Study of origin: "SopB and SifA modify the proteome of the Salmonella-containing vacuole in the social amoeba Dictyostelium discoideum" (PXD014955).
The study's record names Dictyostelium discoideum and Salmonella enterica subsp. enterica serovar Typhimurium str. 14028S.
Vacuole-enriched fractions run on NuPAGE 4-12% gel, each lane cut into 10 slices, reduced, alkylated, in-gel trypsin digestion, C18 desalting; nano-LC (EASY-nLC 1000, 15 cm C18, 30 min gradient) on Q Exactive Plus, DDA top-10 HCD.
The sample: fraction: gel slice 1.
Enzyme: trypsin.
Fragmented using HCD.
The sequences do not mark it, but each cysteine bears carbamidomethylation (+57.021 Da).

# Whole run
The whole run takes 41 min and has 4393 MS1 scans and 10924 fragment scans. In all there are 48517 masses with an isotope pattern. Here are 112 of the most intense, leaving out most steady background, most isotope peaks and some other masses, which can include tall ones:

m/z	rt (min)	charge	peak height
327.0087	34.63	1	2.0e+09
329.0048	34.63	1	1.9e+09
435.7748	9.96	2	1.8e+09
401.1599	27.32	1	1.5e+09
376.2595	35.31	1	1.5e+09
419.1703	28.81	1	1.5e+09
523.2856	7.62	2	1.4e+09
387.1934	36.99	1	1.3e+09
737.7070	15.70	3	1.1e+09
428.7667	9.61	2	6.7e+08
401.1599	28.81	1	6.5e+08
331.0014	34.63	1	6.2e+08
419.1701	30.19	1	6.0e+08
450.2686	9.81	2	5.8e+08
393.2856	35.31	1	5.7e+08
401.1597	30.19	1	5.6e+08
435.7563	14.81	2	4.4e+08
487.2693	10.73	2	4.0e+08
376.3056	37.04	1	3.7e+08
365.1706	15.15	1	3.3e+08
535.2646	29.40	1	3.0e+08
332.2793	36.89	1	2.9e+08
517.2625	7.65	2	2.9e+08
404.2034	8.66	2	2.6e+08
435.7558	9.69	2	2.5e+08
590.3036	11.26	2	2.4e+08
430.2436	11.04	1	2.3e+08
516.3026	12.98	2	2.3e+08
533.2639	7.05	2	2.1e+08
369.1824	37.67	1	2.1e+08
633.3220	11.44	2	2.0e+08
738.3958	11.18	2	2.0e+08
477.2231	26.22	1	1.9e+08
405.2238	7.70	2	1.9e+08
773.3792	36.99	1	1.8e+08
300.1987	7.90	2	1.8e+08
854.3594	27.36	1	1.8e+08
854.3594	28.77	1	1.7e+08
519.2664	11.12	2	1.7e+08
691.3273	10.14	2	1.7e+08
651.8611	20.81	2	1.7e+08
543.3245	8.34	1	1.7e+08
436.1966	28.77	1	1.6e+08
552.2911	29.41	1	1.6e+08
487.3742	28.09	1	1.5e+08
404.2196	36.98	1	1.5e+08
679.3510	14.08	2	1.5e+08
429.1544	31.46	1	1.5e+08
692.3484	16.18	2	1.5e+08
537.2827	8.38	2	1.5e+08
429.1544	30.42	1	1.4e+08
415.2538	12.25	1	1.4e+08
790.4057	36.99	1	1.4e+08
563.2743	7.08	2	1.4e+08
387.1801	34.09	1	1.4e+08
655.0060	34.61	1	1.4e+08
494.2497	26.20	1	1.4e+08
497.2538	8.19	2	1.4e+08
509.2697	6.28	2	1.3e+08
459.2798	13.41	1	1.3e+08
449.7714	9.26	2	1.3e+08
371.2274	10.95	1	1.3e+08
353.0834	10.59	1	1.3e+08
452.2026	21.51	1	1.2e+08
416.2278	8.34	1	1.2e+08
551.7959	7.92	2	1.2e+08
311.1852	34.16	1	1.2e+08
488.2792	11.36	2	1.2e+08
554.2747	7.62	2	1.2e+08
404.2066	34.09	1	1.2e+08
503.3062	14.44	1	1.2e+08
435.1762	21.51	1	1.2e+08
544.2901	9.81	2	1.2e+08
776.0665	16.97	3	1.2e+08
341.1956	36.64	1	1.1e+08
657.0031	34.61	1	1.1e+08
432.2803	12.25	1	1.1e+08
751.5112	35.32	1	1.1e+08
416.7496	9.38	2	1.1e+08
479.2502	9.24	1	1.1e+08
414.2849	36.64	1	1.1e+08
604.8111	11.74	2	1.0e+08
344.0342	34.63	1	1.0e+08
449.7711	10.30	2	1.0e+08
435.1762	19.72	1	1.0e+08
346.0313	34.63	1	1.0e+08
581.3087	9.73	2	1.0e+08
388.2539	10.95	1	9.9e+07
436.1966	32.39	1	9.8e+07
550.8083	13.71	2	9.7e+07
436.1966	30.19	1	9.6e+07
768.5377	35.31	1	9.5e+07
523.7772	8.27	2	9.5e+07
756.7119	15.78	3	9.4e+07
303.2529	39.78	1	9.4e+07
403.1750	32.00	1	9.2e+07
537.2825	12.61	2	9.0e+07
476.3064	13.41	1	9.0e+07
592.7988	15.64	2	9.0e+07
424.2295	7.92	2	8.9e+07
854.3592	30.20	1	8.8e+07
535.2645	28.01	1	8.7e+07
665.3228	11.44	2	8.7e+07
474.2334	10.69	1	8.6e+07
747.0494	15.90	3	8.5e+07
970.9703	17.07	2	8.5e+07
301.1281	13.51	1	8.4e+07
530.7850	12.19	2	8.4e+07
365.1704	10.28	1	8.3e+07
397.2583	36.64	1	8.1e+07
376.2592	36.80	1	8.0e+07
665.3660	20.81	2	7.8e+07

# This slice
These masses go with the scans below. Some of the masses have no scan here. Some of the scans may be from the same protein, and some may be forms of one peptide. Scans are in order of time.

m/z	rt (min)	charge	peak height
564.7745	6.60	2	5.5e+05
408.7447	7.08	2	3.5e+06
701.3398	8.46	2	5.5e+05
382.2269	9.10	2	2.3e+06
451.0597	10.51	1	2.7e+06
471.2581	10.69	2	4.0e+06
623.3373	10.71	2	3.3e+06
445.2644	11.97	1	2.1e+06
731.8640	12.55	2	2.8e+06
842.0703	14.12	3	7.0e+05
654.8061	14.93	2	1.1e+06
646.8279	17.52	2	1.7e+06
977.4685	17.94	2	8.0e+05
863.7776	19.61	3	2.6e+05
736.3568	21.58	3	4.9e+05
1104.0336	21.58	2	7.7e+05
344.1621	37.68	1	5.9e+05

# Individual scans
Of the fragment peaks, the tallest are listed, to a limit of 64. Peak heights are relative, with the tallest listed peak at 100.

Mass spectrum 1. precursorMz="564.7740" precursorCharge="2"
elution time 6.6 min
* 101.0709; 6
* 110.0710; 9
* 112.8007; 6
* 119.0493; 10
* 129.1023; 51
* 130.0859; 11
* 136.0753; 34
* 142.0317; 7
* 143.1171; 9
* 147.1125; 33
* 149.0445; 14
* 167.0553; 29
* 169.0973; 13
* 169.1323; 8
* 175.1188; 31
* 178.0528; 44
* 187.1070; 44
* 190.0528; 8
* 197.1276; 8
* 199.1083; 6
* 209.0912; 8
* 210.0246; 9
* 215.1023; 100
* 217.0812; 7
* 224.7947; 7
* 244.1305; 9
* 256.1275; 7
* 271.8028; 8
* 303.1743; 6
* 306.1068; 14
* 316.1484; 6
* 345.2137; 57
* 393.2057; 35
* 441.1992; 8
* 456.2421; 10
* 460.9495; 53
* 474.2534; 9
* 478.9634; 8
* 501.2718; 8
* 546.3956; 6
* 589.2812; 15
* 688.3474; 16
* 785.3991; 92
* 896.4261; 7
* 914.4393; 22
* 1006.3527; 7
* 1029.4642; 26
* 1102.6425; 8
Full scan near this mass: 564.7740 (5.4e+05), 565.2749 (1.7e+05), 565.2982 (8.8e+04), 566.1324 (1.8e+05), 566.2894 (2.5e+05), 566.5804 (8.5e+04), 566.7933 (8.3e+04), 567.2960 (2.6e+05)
Best candidate: VDEPVDEPTK
How sure: secure
From: Probable serine/threonine-protein kinase kinX (kinX, Q23915)
Interpreted peaks: 147.1125 (y1), 345.2137 (y3), 474.2534 (y4), 589.2812 (y5), 688.3474 (y6), 785.3991 (y7), 393.2057 (y7^2), 914.4393 (y8), 1029.4642 (y9), 215.1023 (b2), 441.1992 (b4), 129.1023 (y1-H2O), 130.0859 (y1-NH3), 456.2421 (y4-H2O), 896.4261 (y8-H2O), 187.1070 (a2), 316.1484 (a3), 169.1323 (internal PV-CO), 197.1276 (internal PV), 199.1083 (internal PT)

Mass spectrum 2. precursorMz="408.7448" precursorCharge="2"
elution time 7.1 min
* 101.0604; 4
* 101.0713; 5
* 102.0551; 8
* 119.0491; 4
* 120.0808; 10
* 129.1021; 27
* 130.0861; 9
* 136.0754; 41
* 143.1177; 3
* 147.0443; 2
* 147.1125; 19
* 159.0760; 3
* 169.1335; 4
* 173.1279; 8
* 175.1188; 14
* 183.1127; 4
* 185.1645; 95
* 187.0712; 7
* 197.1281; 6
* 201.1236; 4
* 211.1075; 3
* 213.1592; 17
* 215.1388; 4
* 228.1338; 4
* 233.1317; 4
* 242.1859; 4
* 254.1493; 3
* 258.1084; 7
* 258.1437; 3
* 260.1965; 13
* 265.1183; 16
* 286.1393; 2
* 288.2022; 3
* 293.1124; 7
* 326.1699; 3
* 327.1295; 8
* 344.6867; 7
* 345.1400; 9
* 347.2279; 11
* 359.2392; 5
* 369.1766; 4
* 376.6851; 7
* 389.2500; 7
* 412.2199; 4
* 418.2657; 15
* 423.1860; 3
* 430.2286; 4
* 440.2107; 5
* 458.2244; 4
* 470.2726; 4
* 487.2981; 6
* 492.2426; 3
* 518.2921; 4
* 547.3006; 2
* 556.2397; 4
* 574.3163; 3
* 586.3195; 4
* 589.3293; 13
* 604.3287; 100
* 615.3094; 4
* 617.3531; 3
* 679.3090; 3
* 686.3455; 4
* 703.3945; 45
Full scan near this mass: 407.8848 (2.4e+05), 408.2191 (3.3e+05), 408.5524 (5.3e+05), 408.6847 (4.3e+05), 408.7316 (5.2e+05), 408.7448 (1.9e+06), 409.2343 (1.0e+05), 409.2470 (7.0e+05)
Best candidate: IVGEASLK
How sure: secure
From: Nucleolar protein 58 (nop58, Q55FI4)
Interpreted peaks: 147.1125 (y1), 260.1965 (y2), 347.2279 (y3), 418.2657 (y4), 604.3287 (y6), 703.3945 (y7), 213.1592 (b2), 129.1021 (y1-H2O), 130.0861 (y1-NH3), 201.1236 (y4-NH3^2), 586.3195 (y6-H2O), 185.1645 (a2), 242.1859 (a3), 159.0760 (internal AS), 187.0712 (internal GE), 258.1084 (internal GEA), 286.1393 (internal VGE), 345.1400 (internal GEAS), 102.0551 (immonium E)

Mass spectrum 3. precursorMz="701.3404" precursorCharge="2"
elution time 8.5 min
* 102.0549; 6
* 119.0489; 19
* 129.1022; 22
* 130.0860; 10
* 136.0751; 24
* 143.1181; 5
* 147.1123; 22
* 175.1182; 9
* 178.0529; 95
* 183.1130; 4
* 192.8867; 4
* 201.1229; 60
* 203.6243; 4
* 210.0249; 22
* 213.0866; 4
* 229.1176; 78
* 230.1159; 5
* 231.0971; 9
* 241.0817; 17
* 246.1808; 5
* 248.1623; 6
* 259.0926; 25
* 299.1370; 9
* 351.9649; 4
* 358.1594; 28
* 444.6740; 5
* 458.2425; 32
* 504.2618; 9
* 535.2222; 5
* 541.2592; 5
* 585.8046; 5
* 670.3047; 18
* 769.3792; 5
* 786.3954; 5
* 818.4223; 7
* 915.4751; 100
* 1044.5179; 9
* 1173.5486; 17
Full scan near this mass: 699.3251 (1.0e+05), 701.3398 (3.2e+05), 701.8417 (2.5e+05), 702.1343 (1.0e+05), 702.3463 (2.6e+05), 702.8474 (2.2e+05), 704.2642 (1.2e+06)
Best candidate: VEEEPTNVEEVK
How sure: secure
From: Probable serine/threonine-protein kinase kinX (kinX, Q23915)
Interpreted peaks: 147.1123 (y1), 246.1808 (y2), 504.2618 (y4), 818.4223 (y7), 915.4751 (y8), 458.2425 (y8^2), 1044.5179 (y9), 1173.5486 (y10), 229.1176 (b2), 358.1594 (b3), 129.1022 (y1-H2O), 130.0860 (y1-NH3), 201.1229 (a2), 231.0971 (internal EE-CO), 241.0817 (internal EE-H2O), 259.0926 (internal EE), 541.2592 (internal PTNVE), 670.3047 (internal PTNVEE), 102.0549 (immonium E)

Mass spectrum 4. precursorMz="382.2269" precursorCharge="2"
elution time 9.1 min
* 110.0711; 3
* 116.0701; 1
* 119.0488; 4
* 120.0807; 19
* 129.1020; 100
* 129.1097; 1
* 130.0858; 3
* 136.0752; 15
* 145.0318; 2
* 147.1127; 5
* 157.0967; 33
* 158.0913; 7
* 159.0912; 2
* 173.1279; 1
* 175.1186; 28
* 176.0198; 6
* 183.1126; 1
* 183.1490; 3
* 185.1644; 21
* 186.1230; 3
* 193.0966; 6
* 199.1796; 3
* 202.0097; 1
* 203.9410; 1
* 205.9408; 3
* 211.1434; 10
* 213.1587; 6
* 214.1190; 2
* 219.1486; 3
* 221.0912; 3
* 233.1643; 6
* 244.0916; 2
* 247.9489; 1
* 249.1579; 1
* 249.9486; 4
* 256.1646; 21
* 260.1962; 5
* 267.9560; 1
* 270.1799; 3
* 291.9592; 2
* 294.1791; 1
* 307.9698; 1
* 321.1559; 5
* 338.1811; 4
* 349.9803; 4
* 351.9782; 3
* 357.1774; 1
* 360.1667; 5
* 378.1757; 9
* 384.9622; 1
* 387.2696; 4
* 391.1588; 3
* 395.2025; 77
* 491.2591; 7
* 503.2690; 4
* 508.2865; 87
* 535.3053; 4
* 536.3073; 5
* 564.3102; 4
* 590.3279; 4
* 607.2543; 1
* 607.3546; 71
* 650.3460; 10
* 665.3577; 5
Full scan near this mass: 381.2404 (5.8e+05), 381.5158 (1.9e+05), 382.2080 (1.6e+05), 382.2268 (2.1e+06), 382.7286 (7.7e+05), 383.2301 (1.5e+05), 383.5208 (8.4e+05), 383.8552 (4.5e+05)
Best candidate: GVVLGYR
How sure: secure
From: Large ribosomal subunit protein eL33 (rpl35a, Q55BN7)
Interpreted peaks: 175.1186 (y1), 338.1811 (y2), 395.2025 (y3), 508.2865 (y4), 607.3546 (y5), 157.0967 (b2), 256.1646 (b3), 158.0913 (y1-NH3), 321.1559 (y2-NH3), 378.1757 (y3-NH3), 491.2591 (y4-NH3), 590.3279 (y5-NH3), 129.1020 (a2), 185.1644 (internal VL-CO), 193.0966 (internal GY-CO), 213.1587 (internal VL), 221.0912 (internal GY), 270.1799 (internal VLG), 136.0752 (immonium Y)

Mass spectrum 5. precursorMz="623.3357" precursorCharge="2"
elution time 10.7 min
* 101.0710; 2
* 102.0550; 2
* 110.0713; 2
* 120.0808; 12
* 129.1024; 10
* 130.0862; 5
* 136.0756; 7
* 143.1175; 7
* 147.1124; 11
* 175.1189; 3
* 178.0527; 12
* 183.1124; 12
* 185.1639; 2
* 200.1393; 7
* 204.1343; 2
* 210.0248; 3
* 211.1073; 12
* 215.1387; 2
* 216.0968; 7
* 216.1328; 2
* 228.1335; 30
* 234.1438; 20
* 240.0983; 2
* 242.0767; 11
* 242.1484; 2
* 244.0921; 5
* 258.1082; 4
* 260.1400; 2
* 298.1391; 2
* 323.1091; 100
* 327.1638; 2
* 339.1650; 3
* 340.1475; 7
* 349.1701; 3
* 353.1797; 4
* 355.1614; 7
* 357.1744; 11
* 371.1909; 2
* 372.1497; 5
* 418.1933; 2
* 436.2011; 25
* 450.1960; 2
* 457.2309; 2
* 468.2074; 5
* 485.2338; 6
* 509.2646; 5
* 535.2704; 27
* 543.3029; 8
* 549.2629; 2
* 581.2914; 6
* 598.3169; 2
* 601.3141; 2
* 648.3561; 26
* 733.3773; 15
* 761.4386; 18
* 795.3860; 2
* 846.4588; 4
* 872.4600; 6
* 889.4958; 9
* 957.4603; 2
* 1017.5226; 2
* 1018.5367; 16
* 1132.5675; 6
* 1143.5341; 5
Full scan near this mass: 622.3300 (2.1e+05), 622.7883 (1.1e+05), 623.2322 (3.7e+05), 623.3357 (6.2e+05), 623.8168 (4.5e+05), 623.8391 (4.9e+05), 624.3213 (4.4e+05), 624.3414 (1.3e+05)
Best candidate: LNEQLIVSDSK
How sure: secure
From: Nucleolar protein 58 (nop58, Q55FI4)
Interpreted peaks: 147.1124 (y1), 234.1438 (y2), 349.1701 (y3), 436.2011 (y4), 535.2704 (y5), 648.3561 (y6), 761.4386 (y7), 889.4958 (y8), 1018.5367 (y9), 228.1335 (b2), 357.1744 (b3), 485.2338 (b4), 598.3169 (b5), 129.1024 (y1-H2O), 130.0862 (y1-NH3), 216.1328 (y2-H2O), 418.1933 (y4-H2O), 211.1073 (b2-NH3), 339.1650 (b3-H2O), 340.1475 (b3-NH3), 468.2074 (b4-NH3), 581.2914 (b5-NH3), 200.1393 (a2), 216.0968 (internal NE-CO), 240.0983 (internal EQ-H2O), 242.1484 (internal QL), 244.0921 (internal NE), 258.1082 (internal EQ), 353.1797 (internal EQL-H2O), 371.1909 (internal EQL), 372.1497 (internal NEQ), 101.0710 (immonium Q), 102.0550 (immonium E)

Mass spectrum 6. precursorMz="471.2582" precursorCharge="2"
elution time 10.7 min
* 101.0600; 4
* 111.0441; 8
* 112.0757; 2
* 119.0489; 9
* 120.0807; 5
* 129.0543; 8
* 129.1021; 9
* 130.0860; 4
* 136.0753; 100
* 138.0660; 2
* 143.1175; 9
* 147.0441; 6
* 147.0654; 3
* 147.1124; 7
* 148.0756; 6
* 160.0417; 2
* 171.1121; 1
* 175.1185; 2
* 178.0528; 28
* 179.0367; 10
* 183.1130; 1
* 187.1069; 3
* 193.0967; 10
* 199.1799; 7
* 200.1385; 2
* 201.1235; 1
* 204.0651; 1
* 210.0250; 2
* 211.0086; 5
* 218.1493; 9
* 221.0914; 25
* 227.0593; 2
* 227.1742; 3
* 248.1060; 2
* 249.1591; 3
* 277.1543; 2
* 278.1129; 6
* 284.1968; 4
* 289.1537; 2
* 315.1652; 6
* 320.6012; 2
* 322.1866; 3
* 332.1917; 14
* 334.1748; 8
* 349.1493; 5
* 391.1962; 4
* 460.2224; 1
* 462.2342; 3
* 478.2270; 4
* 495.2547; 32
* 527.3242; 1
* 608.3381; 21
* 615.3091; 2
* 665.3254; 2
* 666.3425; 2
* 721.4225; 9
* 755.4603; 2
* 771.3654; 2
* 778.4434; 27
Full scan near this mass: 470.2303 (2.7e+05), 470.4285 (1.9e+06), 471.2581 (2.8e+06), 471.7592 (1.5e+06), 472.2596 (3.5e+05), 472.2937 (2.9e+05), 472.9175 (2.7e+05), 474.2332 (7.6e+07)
Best candidate: YGLIYNAK
How sure: secure
From: Nucleolar protein 58 (nop58, Q55FI4)
Interpreted peaks: 147.1124 (y1), 218.1493 (y2), 332.1917 (y3), 495.2547 (y4), 608.3381 (y5), 721.4225 (y6), 778.4434 (y7), 221.0914 (b2), 334.1748 (b3), 129.1021 (y1-H2O), 130.0860 (y1-NH3), 200.1385 (y2-H2O), 201.1235 (y2-NH3), 315.1652 (y3-NH3), 478.2270 (y4-NH3), 193.0967 (a2), 143.1175 (internal GL-CO), 171.1121 (internal GL), 199.1799 (internal LI-CO), 227.1742 (internal LI), 249.1591 (internal IY-CO), 277.1543 (internal IY), 278.1129 (internal YN), 284.1968 (internal GLI), 349.1493 (internal YNA), 391.1962 (internal IYN), 462.2342 (internal IYNA), 136.0753 (immonium Y)

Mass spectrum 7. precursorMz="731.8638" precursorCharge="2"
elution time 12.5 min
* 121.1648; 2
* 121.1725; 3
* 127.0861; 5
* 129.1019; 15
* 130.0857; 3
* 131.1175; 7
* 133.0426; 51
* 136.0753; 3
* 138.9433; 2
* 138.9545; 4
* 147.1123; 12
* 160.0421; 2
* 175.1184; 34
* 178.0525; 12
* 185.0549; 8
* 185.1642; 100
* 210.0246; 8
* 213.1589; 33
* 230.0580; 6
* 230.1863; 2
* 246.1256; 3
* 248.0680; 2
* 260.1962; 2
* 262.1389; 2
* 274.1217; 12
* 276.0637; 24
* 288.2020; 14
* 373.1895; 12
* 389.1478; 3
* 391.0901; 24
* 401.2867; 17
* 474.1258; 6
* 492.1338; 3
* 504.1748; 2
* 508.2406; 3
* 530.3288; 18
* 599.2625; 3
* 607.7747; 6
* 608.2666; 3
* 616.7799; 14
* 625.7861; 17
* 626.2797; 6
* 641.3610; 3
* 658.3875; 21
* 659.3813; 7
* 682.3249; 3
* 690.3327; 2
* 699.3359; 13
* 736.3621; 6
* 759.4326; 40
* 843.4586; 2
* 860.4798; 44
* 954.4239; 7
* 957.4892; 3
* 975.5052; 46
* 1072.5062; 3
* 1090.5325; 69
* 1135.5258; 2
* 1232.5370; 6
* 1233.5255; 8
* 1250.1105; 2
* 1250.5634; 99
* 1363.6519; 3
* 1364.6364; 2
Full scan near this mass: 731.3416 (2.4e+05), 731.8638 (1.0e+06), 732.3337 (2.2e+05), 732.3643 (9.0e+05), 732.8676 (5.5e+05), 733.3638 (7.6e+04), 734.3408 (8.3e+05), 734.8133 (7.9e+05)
Best candidate: VLCDDTTQELIR
How sure: secure
From: Nucleolar protein 58 (nop58, Q55FI4)
Interpreted peaks: 175.1184 (y1), 288.2020 (y2), 401.2867 (y3), 530.3288 (y4), 658.3875 (y5), 759.4326 (y6), 860.4798 (y7), 975.5052 (y8), 1090.5325 (y9), 1250.5634 (y10), 625.7861 (y10^2), 1363.6519 (y11), 682.3249 (y11^2), 213.1589 (b2), 373.1895 (b3), 641.3610 (y5-NH3), 843.4586 (y7-NH3), 957.4892 (y8-H2O), 616.7799 (y10-H2O^2), 185.1642 (a2), 246.1256 (internal LC-CO), 248.0680 (internal CD-CO), 274.1217 (internal LC), 276.0637 (internal CD), 389.1478 (internal LCD), 391.0901 (internal CDD), 492.1338 (internal CDDT), 504.1748 (internal LCDD), 133.0426 (immonium C(cam))

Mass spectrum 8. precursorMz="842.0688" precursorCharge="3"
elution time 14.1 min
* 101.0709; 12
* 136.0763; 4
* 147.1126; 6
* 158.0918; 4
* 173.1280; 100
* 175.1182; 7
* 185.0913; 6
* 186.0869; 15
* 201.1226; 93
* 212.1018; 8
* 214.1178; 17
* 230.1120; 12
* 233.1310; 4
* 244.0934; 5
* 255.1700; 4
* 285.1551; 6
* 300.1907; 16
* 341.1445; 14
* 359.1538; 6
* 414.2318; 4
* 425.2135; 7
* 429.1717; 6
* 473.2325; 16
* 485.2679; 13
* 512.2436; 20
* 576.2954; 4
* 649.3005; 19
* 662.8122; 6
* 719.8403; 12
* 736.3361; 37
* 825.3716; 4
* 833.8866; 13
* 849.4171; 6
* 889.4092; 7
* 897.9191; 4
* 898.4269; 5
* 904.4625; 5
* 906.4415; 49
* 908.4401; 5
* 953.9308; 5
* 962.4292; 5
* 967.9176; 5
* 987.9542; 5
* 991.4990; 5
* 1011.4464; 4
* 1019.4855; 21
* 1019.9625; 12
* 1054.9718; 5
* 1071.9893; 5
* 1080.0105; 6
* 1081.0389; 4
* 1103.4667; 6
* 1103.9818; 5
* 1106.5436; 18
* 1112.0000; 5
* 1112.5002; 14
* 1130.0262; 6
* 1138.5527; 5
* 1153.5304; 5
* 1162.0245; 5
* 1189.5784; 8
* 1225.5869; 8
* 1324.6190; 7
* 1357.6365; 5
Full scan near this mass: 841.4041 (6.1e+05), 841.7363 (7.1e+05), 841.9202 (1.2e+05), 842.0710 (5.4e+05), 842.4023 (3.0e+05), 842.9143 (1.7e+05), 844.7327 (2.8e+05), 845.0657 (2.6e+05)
Best candidate: SLVNAN(deam)EQDLNAM(ox)SIGLSHSYSR picked at isotope +1
How sure: uncertain
Next best: SLVNANEQDLNAM(ox)SIGLSHSYSR picked at isotope +2 (uncertain)
Deamidation and a 13C precursor both add about 1 Da.
From: Nucleolar protein 58 (nop58, Q55FI4)
Interpreted peaks (first sequence): 175.1182 (y1), 425.2135 (y3), 512.2436 (y4), 649.3005 (y5), 736.3361 (y6), 849.4171 (y7), 906.4415 (y8), 1106.5436 (y10), 1324.6190 (y12), 662.8122 (y12^2), 719.8403 (y13^2), 833.8866 (y15^2), 897.9191 (y16^2), 962.4292 (y17^2), 1019.9625 (y18^2), 1112.5002 (y20^2), 1162.0245 (y21^2), 201.1226 (b2), 300.1907 (b3), 414.2318 (b4), 485.2679 (b5), 158.0918 (y1-NH3), 889.4092 (y8-NH3), 825.3716 (y15-NH3^2), 953.9308 (y17-NH3^2), 987.9542 (y18-CH4SO^2), 1011.4464 (y18-NH3^2), 1103.9818 (y20-NH3^2), 1130.0262 (y21-CH4SO^2), 1153.5304 (y21-NH3^2), 173.1280 (a2), 186.0869 (internal NA), 214.1178 (internal VN), 244.0934 (internal QD), 285.1551 (internal VNA), 101.0709 (immonium Q), 136.0763 (immonium Y), 898.4269 (y16^2 M+1)

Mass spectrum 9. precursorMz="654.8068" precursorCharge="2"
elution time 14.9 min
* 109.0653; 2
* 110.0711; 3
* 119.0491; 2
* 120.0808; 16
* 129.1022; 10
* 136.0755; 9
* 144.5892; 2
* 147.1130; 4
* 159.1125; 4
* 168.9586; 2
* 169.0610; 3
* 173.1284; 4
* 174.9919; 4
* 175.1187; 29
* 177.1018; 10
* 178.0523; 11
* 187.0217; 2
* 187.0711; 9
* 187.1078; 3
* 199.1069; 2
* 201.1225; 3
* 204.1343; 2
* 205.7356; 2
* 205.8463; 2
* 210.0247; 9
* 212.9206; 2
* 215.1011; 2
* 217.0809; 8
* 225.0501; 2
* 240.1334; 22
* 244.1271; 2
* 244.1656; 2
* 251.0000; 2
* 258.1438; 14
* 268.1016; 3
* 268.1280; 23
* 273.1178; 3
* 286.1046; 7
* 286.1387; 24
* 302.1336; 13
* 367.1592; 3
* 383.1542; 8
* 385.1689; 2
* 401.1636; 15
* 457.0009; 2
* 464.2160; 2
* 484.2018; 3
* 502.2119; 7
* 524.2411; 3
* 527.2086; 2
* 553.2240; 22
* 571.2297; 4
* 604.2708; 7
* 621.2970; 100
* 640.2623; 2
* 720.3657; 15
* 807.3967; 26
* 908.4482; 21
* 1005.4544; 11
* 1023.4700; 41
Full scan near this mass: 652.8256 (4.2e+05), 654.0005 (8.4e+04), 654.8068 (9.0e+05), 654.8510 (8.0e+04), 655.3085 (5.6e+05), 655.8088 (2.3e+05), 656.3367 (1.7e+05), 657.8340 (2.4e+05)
Best candidate: (ac)-GSVDTSVPSFDR
How sure: secure
From: Probable serine/threonine-protein kinase kinX (kinX, Q23915)
Interpreted peaks: 175.1187 (y1), 524.2411 (y4), 621.2970 (y5), 720.3657 (y6), 807.3967 (y7), 908.4482 (y8), 1023.4700 (y9), 187.0711 (b2), 286.1387 (b3), 401.1636 (b4), 502.2119 (b5), 273.1178 (y2-NH3), 604.2708 (y5-NH3), 1005.4544 (y9-H2O), 169.0610 (b2-H2O), 268.1280 (b3-H2O), 383.1542 (b4-H2O), 484.2018 (b5-H2O), 571.2297 (b6-H2O), 258.1438 (a3), 159.1125 (internal SV-CO), 187.1078 (internal SV), 215.1011 (internal VD), 217.0809 (internal DT), 302.1336 (internal SVD), 120.0808 (immonium F)

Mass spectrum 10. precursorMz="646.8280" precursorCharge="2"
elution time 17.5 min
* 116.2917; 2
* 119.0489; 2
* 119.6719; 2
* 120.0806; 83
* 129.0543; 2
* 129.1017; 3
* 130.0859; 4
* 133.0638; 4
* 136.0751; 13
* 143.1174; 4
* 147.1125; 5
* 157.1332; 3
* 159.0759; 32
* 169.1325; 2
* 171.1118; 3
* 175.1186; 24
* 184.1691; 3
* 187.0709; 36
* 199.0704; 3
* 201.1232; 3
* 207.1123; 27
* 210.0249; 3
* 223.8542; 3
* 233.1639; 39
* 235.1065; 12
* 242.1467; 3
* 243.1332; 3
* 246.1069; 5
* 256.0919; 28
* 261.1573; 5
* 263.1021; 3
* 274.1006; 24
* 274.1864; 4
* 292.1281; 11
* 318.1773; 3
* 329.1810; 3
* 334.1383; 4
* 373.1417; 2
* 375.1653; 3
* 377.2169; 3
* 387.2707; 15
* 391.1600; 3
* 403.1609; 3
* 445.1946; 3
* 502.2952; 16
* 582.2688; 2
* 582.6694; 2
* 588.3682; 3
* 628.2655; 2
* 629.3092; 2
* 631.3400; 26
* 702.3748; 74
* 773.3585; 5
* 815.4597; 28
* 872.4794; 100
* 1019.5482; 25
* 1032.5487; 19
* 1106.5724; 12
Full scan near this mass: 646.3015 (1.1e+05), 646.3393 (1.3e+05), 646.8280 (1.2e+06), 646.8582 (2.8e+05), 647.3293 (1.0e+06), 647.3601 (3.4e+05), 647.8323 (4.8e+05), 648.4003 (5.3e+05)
Best candidate: DASFGLAEDIVR
How sure: secure
From: Probable serine/threonine-protein kinase kinX (kinX, Q23915)
Interpreted peaks: 175.1186 (y1), 274.1864 (y2), 387.2707 (y3), 502.2952 (y4), 631.3400 (y5), 702.3748 (y6), 815.4597 (y7), 872.4794 (y8), 1019.5482 (y9), 1106.5724 (y10), 187.0709 (b2), 274.1006 (b3), 256.0919 (b3-H2O), 403.1609 (b4-H2O), 159.0759 (a2), 246.1069 (a3), 143.1174 (internal GL-CO), 171.1118 (internal GL), 207.1123 (internal SF-CO), 235.1065 (internal SF), 242.1467 (internal GLA), 292.1281 (internal SFG), 318.1773 (internal FGL), 120.0806 (immonium F)

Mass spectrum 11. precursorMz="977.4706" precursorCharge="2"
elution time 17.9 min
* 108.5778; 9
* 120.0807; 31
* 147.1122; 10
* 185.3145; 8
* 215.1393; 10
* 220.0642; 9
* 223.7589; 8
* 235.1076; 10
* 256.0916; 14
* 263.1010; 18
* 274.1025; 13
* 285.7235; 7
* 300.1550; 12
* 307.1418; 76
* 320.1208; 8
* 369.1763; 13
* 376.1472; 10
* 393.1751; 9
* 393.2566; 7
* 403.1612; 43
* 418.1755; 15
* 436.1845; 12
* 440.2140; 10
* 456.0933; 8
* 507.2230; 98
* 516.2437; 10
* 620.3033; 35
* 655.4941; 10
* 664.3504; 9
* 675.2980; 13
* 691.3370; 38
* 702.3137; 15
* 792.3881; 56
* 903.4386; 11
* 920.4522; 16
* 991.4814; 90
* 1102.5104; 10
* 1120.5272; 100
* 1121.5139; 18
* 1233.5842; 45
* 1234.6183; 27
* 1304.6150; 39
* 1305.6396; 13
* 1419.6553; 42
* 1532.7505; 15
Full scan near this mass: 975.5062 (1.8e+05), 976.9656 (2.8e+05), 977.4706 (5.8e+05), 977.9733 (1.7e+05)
Best candidate: FDGTLDALEAQTAIAECK picked at isotope +1
How sure: secure
From: Nucleolar protein 58 (nop58, Q55FI4)
Interpreted peaks: 147.1122 (y1), 307.1418 (y2), 436.1845 (y3), 507.2230 (y4), 620.3033 (y5), 691.3370 (y6), 792.3881 (y7), 920.4522 (y8), 991.4814 (y9), 1120.5272 (y10), 1419.6553 (y13), 1532.7505 (y14), 903.4386 (y17^2), 263.1010 (b2), 320.1208 (b3), 418.1755 (y3-H2O), 1102.5104 (y10-H2O), 403.1612 (b4-H2O), 516.2437 (b5-H2O), 702.3137 (b7-H2O), 235.1076 (a2), 215.1393 (internal TL), 256.0916 (internal DGT-H2O), 274.1025 (internal DGT), 300.1550 (internal LDA), 120.0807 (immonium F)

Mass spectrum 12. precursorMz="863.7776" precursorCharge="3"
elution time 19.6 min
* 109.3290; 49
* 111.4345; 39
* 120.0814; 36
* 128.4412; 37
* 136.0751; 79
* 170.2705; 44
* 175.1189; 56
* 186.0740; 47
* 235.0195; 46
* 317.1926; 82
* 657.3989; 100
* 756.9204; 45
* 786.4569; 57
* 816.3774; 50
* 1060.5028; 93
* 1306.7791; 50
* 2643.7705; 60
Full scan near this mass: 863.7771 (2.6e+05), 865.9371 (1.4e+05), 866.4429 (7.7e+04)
Best candidate: LATLTPGFSGADIANVCNEGALVAAR picked at isotope +1
How sure: uncertain
From: Peptidase M41, FtsH domain-containing protein (rcaA, Q75JS8), if the peptide is right
Interpreted peaks: 175.1189 (y1), 317.1926 (y3), 657.3989 (y7), 786.4569 (y8), 1060.5028 (y10), 120.0814 (immonium F)

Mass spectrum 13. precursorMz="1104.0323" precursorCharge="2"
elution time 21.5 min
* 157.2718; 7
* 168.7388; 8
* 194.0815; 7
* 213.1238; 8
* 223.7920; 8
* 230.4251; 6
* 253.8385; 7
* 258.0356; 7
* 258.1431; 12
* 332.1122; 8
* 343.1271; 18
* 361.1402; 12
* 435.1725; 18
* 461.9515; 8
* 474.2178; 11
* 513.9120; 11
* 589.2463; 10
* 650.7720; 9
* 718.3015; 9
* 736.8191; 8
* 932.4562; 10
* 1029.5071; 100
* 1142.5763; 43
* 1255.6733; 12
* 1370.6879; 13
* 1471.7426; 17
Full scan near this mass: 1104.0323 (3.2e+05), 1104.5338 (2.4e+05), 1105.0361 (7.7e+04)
Best candidate: SAVDTDFTDILPEEVAEEVK
How sure: probable
From: Nucleolar protein 58 (nop58, Q55FI4)
Interpreted peaks: 932.4562 (y8), 1029.5071 (y9), 1142.5763 (y10), 1255.6733 (y11), 1370.6879 (y12), 1471.7426 (y13), 258.1431 (b3), 474.2178 (b5), 589.2463 (b6), 718.3015 (b7-H2O)

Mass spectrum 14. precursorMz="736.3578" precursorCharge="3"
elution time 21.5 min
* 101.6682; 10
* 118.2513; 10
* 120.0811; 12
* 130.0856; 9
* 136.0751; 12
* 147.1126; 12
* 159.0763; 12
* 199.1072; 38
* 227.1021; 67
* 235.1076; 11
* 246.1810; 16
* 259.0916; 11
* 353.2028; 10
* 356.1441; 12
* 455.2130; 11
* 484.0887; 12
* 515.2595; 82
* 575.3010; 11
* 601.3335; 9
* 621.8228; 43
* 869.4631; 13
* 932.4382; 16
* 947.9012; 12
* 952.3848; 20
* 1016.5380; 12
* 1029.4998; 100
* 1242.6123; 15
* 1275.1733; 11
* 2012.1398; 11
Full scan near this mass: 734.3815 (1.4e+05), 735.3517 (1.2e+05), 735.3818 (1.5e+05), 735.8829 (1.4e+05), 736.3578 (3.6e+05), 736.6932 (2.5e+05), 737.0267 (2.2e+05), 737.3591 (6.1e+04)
Best candidate: SAVDTDFTDILPEEVAEEVK
How sure: probable
From: Nucleolar protein 58 (nop58, Q55FI4)
Interpreted peaks: 147.1126 (y1), 246.1810 (y2), 575.3010 (y5), 1029.4998 (y9), 515.2595 (y9^2), 159.0763 (b2), 952.3848 (b9), 130.0856 (y1-NH3), 199.1072 (internal PE-CO), 227.1021 (internal PE), 259.0916 (internal EE), 356.1441 (internal PEE), 455.2130 (internal PEEV), 120.0811 (immonium F)

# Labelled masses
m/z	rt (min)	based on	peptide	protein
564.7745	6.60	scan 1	VDEPVDEPTK	kinX
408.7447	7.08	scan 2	IVGEASLK	nop58
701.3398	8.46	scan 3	VEEEPTNVEEVK	kinX
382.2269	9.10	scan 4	GVVLGYR	rpl35a
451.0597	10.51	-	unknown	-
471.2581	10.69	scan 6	YGLIYNAK	nop58
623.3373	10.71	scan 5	LNEQLIVSDSK	nop58
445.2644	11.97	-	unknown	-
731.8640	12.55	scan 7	VLCDDTTQELIR	nop58
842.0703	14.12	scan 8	SLVNAN(deam)EQDLNAM(ox)SIGLSHSYSR picked at isotope +1 (uncertain)	nop58
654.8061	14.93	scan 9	(ac)-GSVDTSVPSFDR	kinX
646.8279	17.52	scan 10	DASFGLAEDIVR	kinX
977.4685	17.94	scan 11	FDGTLDALEAQTAIAECK picked at isotope +1	nop58
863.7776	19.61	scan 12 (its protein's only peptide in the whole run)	LATLTPGFSGADIANVCNEGALVAAR picked at isotope +1 (uncertain)	rcaA, if the peptide is right (rests on one peptide)
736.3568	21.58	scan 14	SAVDTDFTDILPEEVAEEVK	nop58
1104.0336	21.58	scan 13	SAVDTDFTDILPEEVAEEVK	nop58
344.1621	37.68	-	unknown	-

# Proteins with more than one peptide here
- Scans 1, 3, 9 and 10: 4 peptides of Probable serine/threonine-protein kinase kinX (kinX, Q23915). These scans cover residues 2-13, 226-237, 699-708 and 733-744 of its 1094 residues.
- Scans 2, 5, 6, 7, 8, 11, 13 and 14: 7 peptides of Nucleolar protein 58 (nop58, Q55FI4). These scans cover residues 51-68, 86-96, 109-120, 128-150, 218-237 and 340-355 of its 638 residues.